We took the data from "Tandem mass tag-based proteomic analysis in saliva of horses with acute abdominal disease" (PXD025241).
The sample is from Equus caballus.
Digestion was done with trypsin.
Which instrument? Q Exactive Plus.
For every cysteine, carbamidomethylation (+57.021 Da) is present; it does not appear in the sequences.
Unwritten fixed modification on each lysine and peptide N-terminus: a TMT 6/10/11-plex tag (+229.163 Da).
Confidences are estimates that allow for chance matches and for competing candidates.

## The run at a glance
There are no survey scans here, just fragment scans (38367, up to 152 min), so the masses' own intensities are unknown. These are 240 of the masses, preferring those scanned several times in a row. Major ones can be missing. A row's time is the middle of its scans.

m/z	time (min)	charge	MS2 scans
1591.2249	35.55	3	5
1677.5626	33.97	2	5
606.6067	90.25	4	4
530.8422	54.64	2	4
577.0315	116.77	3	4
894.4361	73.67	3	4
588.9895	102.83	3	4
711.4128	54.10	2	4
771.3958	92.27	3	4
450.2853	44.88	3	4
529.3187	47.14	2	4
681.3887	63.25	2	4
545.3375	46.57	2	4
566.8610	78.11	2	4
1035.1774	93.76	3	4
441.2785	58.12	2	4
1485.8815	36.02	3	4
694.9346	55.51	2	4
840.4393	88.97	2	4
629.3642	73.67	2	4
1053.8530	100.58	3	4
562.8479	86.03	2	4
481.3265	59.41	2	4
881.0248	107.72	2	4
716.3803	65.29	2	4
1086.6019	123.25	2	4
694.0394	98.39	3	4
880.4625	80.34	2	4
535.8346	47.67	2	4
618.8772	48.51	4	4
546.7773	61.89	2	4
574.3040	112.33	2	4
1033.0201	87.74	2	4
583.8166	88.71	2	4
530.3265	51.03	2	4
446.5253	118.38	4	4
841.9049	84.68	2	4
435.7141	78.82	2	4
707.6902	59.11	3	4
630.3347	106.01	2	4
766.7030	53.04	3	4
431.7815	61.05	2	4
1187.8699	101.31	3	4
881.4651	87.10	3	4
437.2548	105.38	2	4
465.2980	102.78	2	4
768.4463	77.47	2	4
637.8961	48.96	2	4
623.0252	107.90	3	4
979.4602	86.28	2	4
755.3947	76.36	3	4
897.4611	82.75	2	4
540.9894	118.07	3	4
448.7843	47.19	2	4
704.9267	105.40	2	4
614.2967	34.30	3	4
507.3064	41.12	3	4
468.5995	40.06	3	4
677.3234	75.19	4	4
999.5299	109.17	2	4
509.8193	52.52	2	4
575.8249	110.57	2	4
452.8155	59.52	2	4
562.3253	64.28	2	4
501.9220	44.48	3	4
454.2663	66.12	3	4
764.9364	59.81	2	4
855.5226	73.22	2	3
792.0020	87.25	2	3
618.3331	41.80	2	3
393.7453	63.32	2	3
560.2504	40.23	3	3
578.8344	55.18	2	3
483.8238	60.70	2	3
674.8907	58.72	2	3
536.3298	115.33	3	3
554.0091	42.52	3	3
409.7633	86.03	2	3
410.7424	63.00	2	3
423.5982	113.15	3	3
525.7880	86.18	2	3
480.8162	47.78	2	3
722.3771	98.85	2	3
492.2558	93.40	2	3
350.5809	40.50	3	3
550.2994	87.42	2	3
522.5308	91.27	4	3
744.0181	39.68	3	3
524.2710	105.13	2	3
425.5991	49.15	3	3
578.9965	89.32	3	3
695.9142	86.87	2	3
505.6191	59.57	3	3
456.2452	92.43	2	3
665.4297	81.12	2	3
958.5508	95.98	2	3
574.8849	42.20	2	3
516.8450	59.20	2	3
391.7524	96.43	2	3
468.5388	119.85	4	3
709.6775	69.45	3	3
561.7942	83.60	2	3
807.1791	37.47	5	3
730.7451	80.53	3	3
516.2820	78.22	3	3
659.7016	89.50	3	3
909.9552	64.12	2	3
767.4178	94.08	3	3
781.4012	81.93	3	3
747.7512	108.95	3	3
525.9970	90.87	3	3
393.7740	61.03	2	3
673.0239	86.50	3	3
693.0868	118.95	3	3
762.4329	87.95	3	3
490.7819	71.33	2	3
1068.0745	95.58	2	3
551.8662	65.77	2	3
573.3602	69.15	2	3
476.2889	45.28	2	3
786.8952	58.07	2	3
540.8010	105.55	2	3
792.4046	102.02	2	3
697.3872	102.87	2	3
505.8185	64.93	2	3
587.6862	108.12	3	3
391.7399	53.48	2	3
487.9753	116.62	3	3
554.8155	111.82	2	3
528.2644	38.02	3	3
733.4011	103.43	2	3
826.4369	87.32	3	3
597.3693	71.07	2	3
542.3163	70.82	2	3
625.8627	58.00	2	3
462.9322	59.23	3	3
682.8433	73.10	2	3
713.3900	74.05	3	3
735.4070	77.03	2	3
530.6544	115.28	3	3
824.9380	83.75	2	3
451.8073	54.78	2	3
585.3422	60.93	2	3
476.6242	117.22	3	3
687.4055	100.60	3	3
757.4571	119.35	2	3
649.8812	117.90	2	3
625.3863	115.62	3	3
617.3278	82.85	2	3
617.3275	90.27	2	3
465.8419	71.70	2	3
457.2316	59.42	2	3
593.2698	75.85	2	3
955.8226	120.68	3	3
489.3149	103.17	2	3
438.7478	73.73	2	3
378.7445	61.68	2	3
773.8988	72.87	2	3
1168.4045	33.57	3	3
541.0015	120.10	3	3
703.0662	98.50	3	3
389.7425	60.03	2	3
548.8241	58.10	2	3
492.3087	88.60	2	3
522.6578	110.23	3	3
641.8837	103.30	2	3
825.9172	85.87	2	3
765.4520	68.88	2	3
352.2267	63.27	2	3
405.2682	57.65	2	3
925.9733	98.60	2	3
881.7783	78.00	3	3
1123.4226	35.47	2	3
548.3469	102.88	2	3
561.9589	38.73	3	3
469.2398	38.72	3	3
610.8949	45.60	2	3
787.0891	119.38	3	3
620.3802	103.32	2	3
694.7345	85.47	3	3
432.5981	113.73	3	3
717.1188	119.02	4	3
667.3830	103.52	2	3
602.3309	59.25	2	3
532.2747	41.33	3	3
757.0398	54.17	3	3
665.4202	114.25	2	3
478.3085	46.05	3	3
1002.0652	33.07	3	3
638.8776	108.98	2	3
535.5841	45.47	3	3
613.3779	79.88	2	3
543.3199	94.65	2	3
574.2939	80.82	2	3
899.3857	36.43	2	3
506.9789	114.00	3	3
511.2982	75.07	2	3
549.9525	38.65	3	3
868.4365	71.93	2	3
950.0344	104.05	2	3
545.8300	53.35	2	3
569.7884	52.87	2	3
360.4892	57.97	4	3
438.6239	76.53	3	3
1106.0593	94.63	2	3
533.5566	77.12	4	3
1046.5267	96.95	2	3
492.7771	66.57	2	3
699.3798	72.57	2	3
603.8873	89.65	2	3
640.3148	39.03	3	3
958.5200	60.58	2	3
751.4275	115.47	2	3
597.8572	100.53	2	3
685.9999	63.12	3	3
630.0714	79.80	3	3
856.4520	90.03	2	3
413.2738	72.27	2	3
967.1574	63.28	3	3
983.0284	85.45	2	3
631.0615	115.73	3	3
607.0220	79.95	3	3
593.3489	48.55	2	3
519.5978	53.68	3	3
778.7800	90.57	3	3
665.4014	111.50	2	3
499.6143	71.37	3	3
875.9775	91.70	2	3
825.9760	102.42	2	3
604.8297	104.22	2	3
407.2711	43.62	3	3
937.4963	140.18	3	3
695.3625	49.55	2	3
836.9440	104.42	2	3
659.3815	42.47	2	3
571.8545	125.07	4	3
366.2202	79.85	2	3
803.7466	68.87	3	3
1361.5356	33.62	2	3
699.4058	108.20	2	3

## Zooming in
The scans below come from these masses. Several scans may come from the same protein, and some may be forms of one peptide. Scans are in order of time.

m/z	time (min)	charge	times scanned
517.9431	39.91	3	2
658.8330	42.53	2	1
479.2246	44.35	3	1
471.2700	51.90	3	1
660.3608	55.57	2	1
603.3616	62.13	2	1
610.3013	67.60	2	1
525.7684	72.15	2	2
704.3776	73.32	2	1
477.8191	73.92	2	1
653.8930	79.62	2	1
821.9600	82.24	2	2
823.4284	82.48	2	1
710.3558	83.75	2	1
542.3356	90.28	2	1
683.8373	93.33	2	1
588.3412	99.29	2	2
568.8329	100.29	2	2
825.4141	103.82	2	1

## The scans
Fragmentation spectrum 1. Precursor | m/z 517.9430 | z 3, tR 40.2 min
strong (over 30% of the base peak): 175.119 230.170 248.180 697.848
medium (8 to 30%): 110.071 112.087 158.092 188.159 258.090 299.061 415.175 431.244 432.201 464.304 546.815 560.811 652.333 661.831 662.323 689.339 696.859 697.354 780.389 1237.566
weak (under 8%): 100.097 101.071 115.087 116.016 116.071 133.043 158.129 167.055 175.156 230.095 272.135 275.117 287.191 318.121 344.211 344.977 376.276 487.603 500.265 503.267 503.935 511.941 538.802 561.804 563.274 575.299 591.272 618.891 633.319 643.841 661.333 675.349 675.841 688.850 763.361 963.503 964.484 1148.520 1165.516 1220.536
Peptide: GGSCATKPCR
Posterior probability: 99%
From: Calcium-activated chloride channel regulator 1 (CLCA1, Q2TU62)
Peak identities: y1 (175.119); y3 (432.201); y9^2 (633.319); b1 (287.191); b2 (344.211); b3 (431.244); b4 (591.272); b6 (763.361); b7^2 (560.811); y1-17 (158.092); y2-17 (318.121); y3-17 (415.175); parent-18^3 (511.941); immonium R-17 (112.087); immonium C(cam) (133.043); intact tag (230.170)

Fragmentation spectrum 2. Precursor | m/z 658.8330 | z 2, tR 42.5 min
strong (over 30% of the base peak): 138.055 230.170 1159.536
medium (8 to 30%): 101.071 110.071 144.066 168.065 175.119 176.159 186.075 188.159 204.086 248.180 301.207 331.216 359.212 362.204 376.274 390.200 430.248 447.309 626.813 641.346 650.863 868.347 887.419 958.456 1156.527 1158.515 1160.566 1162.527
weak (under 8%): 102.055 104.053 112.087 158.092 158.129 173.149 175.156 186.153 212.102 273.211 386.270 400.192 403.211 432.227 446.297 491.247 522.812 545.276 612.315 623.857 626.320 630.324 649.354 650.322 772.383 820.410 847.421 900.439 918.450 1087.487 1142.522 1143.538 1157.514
Peptide: EAPNMQNQR
Posterior probability: 99%
From: Calcium-activated chloride channel regulator 1 (CLCA1, Q2TU62)
Peak identities: y1 (175.119); y4 (545.276); y7 (887.419); y8 (958.456); b1 (359.212); b2 (430.248); b4 (641.346); b5 (772.383); b6 (900.439); y1-17 (158.092); y3-17 (400.192); a1 (331.216); parent-17^2 (650.322); immonium Q (101.071); immonium E (102.055); immonium M (104.053); immonium R-17 (112.087); intact tag (230.170)

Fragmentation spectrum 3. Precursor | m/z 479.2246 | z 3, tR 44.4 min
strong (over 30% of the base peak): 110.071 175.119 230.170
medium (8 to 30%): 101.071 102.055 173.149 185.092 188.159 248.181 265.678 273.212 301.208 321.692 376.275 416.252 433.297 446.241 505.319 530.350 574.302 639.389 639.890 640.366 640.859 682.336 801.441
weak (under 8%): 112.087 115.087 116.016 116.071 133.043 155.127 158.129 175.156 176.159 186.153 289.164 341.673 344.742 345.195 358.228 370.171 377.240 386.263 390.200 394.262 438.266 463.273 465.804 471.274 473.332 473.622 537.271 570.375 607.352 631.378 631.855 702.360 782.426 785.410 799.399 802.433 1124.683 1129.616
Peptide: FCTEENHNR
Posterior probability: 25%
Could also be: something unlisted - 75%
From: Calcium-activated chloride channel regulator 1 (CLCA1, Q2TU62), if the peptide is right
Peak identities: y1 (175.119); y2 (289.164); b1 (377.240); b2 (537.271); immonium E (102.055); immonium H (110.071); immonium R-17 (112.087); immonium C(cam) (133.043); intact tag (230.170)

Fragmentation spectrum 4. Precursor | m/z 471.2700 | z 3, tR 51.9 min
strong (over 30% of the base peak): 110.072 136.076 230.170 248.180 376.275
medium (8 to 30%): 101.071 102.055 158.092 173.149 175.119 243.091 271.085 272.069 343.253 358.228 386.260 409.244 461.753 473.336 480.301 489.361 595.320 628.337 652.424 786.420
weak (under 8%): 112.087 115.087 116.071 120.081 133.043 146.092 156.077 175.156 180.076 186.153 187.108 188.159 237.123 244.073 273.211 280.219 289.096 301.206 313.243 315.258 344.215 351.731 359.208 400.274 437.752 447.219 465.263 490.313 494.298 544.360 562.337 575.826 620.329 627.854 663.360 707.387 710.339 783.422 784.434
Peptide: KDDGIYSR
Posterior probability: 80%
Could also be: something unlisted - 20%
From: Calcium-activated chloride channel regulator 1 (CLCA1, Q2TU62), if the peptide is right
Peak identities: y1 (175.119); y5 (595.320); y6 (710.339); b2^2 (351.731); b3^2 (409.244); b4^2 (437.752); b5^2 (494.298); b6^2 (575.826); y1-17 (158.092); parent-18^3 (465.263); immonium R-17 (112.087); immonium Y (136.076); intact tag (230.170)

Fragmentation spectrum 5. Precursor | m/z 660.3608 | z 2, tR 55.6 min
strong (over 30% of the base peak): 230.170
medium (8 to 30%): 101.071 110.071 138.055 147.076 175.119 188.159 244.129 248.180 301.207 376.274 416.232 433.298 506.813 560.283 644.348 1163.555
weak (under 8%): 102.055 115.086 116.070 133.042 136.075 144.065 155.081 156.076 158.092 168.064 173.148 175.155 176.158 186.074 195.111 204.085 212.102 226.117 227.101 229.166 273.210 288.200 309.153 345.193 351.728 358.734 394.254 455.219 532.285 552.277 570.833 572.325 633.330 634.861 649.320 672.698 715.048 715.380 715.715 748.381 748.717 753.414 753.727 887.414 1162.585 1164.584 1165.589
Peptide: ADLDQDGK
Posterior probability: 55%
Could also be: something unlisted - 45%
From: Calmodulin like 5 (CALML5, A0A9L0RU14), if the peptide is right
Peak identities: y1 (376.274); y2 (433.298); b1 (301.207); b2 (416.232); b4 (644.348); b6 (887.414); a1 (273.210); immonium Q (101.071); intact tag (230.170)

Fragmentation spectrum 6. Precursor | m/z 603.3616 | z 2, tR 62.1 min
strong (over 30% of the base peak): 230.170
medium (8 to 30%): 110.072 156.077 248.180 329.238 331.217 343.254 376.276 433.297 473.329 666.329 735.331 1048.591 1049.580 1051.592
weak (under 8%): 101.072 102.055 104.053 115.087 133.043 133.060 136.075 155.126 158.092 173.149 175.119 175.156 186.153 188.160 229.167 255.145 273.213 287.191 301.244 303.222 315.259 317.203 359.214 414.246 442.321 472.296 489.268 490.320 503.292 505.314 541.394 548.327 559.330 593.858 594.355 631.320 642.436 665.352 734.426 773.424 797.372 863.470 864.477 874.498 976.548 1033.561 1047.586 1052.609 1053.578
Peptide: IESVDGK
Posterior probability: 98%
From: Calcium-activated chloride channel regulator 1 (CLCA1, Q2TU62)
Peak identities: y1 (376.276); y2 (433.297); y3 (548.327); y5 (734.426); y6 (863.470); b1 (343.254); b2 (472.296); b3 (559.330); b5 (773.424); a1 (315.259); parent-18^2 (594.355); immonium E (102.055); intact tag (230.170)

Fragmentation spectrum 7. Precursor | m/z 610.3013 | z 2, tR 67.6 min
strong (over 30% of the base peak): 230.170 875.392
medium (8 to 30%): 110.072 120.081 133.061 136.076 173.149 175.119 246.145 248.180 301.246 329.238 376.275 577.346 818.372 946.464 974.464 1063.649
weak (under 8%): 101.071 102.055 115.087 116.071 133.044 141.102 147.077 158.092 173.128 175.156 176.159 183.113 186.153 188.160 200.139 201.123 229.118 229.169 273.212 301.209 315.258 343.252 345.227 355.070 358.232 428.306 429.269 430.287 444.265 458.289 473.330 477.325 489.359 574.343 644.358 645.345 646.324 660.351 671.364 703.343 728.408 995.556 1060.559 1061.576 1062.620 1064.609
Peptide: VDSDGDGVIN
Posterior probability: 90%
From: Calmodulin like 5 (CALML5, A0A9L0RU14)
Peak identities: y1 (133.061); y2 (246.145); b1 (329.238); b2 (444.265); b4 (646.324); b5 (703.343); b6 (818.372); b7 (875.392); b8 (974.464); y2-17 (229.118); a1 (301.246); a8 (946.464); intact tag (230.170)

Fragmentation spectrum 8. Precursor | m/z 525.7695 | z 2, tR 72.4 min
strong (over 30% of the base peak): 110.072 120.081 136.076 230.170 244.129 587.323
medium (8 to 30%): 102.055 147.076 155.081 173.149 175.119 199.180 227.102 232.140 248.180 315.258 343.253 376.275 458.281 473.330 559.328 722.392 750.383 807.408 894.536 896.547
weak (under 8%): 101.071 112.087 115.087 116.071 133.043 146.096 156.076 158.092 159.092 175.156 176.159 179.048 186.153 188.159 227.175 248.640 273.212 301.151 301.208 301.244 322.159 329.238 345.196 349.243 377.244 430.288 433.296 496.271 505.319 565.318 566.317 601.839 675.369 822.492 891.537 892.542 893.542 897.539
Peptide: LDEYGPQ
Posterior probability: 98%
From: Calcium-activated chloride channel regulator 1 (CLCA1, Q2TU62)
Peak identities: y1 (147.076); y2 (244.129); y3 (301.151); b1 (343.253); b2 (458.281); b3 (587.323); b4 (750.383); b5 (807.408); y2-17 (227.102); a1 (315.258); a2 (430.288); a3 (559.328); a4 (722.392); immonium Q (101.071); immonium E (102.055); immonium Y (136.076); intact tag (230.170)

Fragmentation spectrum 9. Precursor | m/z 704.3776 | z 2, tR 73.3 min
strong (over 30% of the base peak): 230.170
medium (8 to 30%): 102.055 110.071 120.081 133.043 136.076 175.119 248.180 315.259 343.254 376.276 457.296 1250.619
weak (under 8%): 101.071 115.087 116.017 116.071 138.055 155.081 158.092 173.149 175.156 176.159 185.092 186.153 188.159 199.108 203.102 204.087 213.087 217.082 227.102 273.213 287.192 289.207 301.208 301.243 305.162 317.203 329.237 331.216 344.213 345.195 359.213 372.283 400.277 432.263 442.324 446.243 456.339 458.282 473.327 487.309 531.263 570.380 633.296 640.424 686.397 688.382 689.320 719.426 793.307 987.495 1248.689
Peptide: SEQDLQGVFR
Posterior probability: 65%
Could also be: something unlisted - 35%
From: Calmodulin like 5 (CALML5, A0A9L0RU14), if the peptide is right
Peak identities: y1 (175.119); y6 (719.426); b1 (317.203); b2 (446.243); b4 (689.320); b7 (987.495); y1-17 (158.092); y2-17 (305.162); a1 (289.207); immonium Q (101.071); immonium E (102.055); immonium F (120.081); intact tag (230.170)

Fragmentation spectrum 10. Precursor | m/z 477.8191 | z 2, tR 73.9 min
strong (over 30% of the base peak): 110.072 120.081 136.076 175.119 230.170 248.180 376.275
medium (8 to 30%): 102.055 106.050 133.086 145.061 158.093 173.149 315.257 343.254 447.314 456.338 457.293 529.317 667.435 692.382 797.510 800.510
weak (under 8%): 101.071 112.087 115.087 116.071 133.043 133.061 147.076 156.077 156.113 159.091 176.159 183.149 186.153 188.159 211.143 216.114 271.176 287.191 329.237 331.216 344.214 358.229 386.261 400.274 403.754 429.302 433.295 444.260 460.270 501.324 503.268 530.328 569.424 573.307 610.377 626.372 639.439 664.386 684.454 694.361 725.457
Peptide: GGLPILR
Posterior probability: 35%
Could also be: something unlisted - 65%
From: Calcium-activated chloride channel regulator 1 (CLCA1, Q2TU62), if the peptide is right
Peak identities: y1 (175.119); b1 (287.191); b2 (344.214); b3 (457.293); b5 (667.435); y1-17 (158.093); y2-17 (271.176); a3 (429.302); a5 (639.439); immonium R-17 (112.087); intact tag (230.170)

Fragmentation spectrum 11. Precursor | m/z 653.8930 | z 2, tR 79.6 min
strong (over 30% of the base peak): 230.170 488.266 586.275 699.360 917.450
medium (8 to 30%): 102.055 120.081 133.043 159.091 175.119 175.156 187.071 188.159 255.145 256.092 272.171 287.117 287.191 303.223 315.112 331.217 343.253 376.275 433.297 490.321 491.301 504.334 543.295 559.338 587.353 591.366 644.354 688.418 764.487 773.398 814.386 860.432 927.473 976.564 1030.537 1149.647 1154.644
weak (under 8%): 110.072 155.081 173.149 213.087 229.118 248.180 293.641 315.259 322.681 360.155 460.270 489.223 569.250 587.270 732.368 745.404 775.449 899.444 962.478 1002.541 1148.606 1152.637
Peptide: TPDFLAGK
Posterior probability: 55%
Could also be: something unlisted - 45%
From: Calcium-activated chloride channel regulator 1 (CLCA1, Q2TU62), if the peptide is right
Peak identities: y1 (376.275); y2 (433.297); y3 (504.334); y5 (764.487); y7 (976.564); b1 (331.217); b3 (543.295); a1 (303.223); immonium F (120.081); intact tag (230.170)

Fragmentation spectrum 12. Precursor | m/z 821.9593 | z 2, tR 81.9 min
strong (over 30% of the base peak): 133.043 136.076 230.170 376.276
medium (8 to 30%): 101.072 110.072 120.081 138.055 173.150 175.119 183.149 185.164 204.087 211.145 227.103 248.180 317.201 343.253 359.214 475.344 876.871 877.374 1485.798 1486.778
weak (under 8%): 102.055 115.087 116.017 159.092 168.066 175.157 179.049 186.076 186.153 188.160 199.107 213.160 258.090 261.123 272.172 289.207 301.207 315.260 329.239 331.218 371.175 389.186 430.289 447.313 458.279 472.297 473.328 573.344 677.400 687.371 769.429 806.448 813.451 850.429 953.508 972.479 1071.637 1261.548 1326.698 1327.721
Peptide: SPYLFEATEK
Posterior probability: 75%
Could also be: something unlisted - 25%
From: Calcium-activated chloride channel regulator 1 (CLCA1, Q2TU62), if the peptide is right
Peak identities: y1 (376.276); y4 (677.400); y5 (806.448); y6 (953.508); y9 (1326.698); b1 (317.201); a1 (289.207); parent-17^2 (813.451); immonium E (102.055); immonium F (120.081); immonium Y (136.076); intact tag (230.170)

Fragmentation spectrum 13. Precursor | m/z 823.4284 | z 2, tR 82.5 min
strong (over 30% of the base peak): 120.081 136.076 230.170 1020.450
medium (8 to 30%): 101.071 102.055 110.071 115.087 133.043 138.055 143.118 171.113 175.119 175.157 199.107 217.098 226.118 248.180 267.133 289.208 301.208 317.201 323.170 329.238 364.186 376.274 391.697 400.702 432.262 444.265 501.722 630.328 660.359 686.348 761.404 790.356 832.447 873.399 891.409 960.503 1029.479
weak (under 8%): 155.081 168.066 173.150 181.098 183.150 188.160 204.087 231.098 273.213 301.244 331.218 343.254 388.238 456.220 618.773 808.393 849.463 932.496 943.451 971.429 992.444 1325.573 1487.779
Peptide: TTPMTAQPPQPTF
Posterior probability: 99%
From: Calcium-activated chloride channel regulator 1 (CLCA1, Q2TU62)
Peak identities: y2 (267.133); y3 (364.186); y6 (686.348); b1 (331.218); b2 (432.262); b4 (660.359); b5 (761.404); b6 (832.447); b7 (960.503); internal QPP (323.170); immonium Q (101.071); immonium F (120.081); intact tag (230.170)

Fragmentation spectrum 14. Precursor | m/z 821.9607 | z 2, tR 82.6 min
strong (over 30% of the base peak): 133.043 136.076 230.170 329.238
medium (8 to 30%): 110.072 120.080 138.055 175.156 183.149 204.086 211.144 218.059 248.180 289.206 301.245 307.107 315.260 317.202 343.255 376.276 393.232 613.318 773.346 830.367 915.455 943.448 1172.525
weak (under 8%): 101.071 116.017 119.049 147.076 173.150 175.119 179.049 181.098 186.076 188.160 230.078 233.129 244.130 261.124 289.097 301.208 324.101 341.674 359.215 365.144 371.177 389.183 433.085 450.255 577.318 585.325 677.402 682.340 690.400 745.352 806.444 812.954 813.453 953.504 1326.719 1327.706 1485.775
Peptide: SPYLFEATEK
Posterior probability: 80%
Could also be: something unlisted - 20%
From: Calcium-activated chloride channel regulator 1 (CLCA1, Q2TU62), if the peptide is right
Peak identities: y1 (376.276); y4 (677.402); y5 (806.444); y6 (953.504); y9 (1326.719); b1 (317.202); b3 (577.318); b4 (690.400); a1 (289.206); parent-18^2 (812.954); parent-17^2 (813.453); immonium F (120.080); immonium Y (136.076); intact tag (230.170)

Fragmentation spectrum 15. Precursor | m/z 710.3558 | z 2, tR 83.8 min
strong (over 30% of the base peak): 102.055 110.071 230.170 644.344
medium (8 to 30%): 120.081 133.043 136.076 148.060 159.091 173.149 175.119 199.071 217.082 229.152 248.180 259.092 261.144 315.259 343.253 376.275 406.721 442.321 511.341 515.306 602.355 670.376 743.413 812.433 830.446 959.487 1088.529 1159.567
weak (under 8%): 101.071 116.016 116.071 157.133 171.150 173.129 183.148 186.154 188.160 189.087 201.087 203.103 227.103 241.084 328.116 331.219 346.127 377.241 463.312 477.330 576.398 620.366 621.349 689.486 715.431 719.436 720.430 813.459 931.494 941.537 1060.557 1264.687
Peptide: LGDEVSEEALE
Posterior probability: 99%
From: Calmodulin like 5 (CALML5, A0A9L0RU14)
Peak identities: y1 (148.060); y2 (261.144); b1 (343.253); b3 (515.306); b4 (644.344); b5 (743.413); b6 (830.446); b7 (959.487); b8 (1088.529); b9 (1159.567); b6-18 (812.433); a1 (315.259); a7 (931.494); internal SEE-18 (328.116); internal SEE (346.127); immonium E (102.055); intact tag (230.170)

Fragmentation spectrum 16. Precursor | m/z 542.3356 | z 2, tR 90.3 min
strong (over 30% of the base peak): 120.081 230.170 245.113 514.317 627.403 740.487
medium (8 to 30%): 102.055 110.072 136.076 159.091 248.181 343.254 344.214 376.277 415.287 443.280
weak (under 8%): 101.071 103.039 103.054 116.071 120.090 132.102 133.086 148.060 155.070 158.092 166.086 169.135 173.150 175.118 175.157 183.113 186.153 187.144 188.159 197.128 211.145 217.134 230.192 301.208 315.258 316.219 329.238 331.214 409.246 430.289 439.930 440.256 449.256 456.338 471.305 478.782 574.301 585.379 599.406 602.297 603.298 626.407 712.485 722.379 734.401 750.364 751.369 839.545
Peptide: NVAILVPE
Posterior probability: 99%
From: Calcium-activated chloride channel regulator 1 (CLCA1, Q2TU62)
Peak identities: y1 (148.060); y2 (245.113); b1 (344.214); b2 (443.280); b3 (514.317); b4 (627.403); b5 (740.487); b6 (839.545); a1 (316.219); a2 (415.287); a4 (599.406); internal VP-28 (169.135); internal VP (197.128); immonium E (102.055); intact tag (230.170)

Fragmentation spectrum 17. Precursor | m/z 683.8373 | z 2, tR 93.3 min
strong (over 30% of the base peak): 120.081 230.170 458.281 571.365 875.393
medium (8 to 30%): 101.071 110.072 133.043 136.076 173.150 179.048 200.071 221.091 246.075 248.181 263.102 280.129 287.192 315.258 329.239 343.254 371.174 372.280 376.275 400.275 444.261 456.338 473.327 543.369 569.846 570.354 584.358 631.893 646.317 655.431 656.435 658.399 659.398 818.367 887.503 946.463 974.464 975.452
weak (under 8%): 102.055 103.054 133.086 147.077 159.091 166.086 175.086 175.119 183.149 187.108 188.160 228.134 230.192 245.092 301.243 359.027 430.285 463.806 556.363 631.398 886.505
Compared with scan 7, this peptide measures about 147.07 Da heavier. The peaks in common include that scan's b1, b2, b4, b6, b7 and b8. Shifted by that mass: that scan's y1 to 280.129 (y2 here).
Peptide: VDSDGDGVINF
Posterior probability: 99%
From: Calmodulin like 5 (CALML5, A0A9L0RU14)
Peak identities: y1 (166.086); y2 (280.129); b1 (329.239); b2 (444.261); b4 (646.317); b6 (818.367); b7 (875.393); b8 (974.464); y2-17 (263.102); a1 (301.243); a8 (946.463); immonium F (120.081); intact tag (230.170)

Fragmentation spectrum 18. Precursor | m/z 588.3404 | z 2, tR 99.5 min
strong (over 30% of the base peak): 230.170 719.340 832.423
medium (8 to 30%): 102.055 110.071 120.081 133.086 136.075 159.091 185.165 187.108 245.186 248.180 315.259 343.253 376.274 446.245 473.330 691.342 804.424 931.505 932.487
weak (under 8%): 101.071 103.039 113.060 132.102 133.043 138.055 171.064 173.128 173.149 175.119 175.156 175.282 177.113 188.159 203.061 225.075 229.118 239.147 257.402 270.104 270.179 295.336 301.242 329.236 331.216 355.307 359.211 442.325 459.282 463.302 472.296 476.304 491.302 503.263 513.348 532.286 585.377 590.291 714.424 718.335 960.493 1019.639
Peptide: TDGSEIVLL
Posterior probability: 99%
From: Calcium-activated chloride channel regulator 1 (CLCA1, Q2TU62)
Peak identities: y1 (132.102); y2 (245.186); b1 (331.216); b2 (446.245); b3 (503.263); b5 (719.340); b6 (832.423); a5 (691.342); a6 (804.424); immonium E (102.055); intact tag (230.170)

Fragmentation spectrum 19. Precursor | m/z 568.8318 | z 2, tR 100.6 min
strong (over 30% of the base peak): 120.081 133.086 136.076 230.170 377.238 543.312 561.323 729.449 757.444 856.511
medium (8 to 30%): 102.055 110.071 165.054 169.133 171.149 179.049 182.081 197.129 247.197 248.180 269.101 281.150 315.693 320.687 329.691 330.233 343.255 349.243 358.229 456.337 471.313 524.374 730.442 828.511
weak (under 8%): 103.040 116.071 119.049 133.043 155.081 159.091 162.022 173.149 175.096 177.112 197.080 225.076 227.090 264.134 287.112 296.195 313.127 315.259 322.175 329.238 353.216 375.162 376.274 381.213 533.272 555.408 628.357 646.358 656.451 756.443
Peptide: FPSPVVVY
Posterior probability: 95%
From: Calcium-activated chloride channel regulator 1 (CLCA1, Q2TU62)
Peak identities: y1 (182.081); y2 (281.150); b1 (377.238); b3 (561.323); b5 (757.444); b6 (856.511); b3-18 (543.312); a1 (349.243); a5 (729.449); internal PV-28 (169.133); internal PV (197.129); internal PVV (296.195); internal PSPV (381.213); immonium F (120.081); immonium Y (136.076); intact tag (230.170)

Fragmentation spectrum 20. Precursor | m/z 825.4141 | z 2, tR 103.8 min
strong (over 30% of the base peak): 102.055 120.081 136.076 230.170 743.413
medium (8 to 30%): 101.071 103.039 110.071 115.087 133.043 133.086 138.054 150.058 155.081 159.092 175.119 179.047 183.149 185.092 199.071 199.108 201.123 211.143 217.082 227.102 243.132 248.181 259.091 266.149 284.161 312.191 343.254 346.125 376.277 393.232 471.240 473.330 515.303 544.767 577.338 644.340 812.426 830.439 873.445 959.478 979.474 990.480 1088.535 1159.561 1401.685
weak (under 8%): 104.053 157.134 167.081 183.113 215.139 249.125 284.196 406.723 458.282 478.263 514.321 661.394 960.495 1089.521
Against scan 15, the neutral mass is about 230.12 Da heavier. Recurring here: that scan's b1, b3, b4, b5, b6, b7, b8 and b9.
Peptide: LGDEVSEEALEVM
Posterior probability: 99%
From: Calmodulin like 5 (CALML5, A0A9L0RU14)
Peak identities: y1 (150.058); y2 (249.125); b1 (343.254); b3 (515.303); b4 (644.340); b5 (743.413); b6 (830.439); b7 (959.478); b8 (1088.535); b9 (1159.561); b11 (1401.685); b6-18 (812.426); internal SEE (346.125); immonium E (102.055); immonium M (104.053); intact tag (230.170)

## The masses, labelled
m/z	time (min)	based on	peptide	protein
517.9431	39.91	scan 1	GGSCATKPCR	CLCA1
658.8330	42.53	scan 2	EAPNMQNQR	CLCA1
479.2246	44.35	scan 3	FCTEENHNR (only a guess)	CLCA1, if the peptide is right
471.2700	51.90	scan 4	KDDGIYSR (uncertain)	CLCA1, if the peptide is right
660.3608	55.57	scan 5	ADLDQDGK (uncertain)	CALML5, if the peptide is right
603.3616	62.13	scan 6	IESVDGK	CLCA1
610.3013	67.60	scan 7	VDSDGDGVIN	CALML5
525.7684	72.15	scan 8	LDEYGPQ	CLCA1
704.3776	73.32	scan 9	SEQDLQGVFR (uncertain)	CALML5, if the peptide is right
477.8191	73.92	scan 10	GGLPILR (only a guess)	CLCA1, if the peptide is right
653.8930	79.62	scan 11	TPDFLAGK (uncertain)	CLCA1, if the peptide is right
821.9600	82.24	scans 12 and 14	SPYLFEATEK (uncertain)	CLCA1, if the peptide is right
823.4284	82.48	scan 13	TTPMTAQPPQPTF	CLCA1
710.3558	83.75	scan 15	LGDEVSEEALE	CALML5
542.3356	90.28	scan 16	NVAILVPE	CLCA1
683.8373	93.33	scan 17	VDSDGDGVINF	CALML5
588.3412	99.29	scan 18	TDGSEIVLL	CLCA1
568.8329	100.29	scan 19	FPSPVVVY	CLCA1
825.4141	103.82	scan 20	LGDEVSEEALEVM	CALML5

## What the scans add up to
- Scans 1, 2, 6, 8, 13, 16, 18 and 19: 8 peptides of Calcium-activated chloride channel regulator 1 (CLCA1, Q2TU62). These scans cover residues 76-83, 144-150, 202-211, 258-266, 285-297, 402-410, 604-611 and 630-636 of its 913 residues. Scans 3, 4, 10, 11, 12 and 14 may belong here too.
- Scans 7, 15, 17 and 20: 4 peptides of Calmodulin like 5 (CALML5, A0A9L0RU14). These scans cover residues 109-119 and 166-178 of its 202 residues. Scans 5 and 9 may belong here too.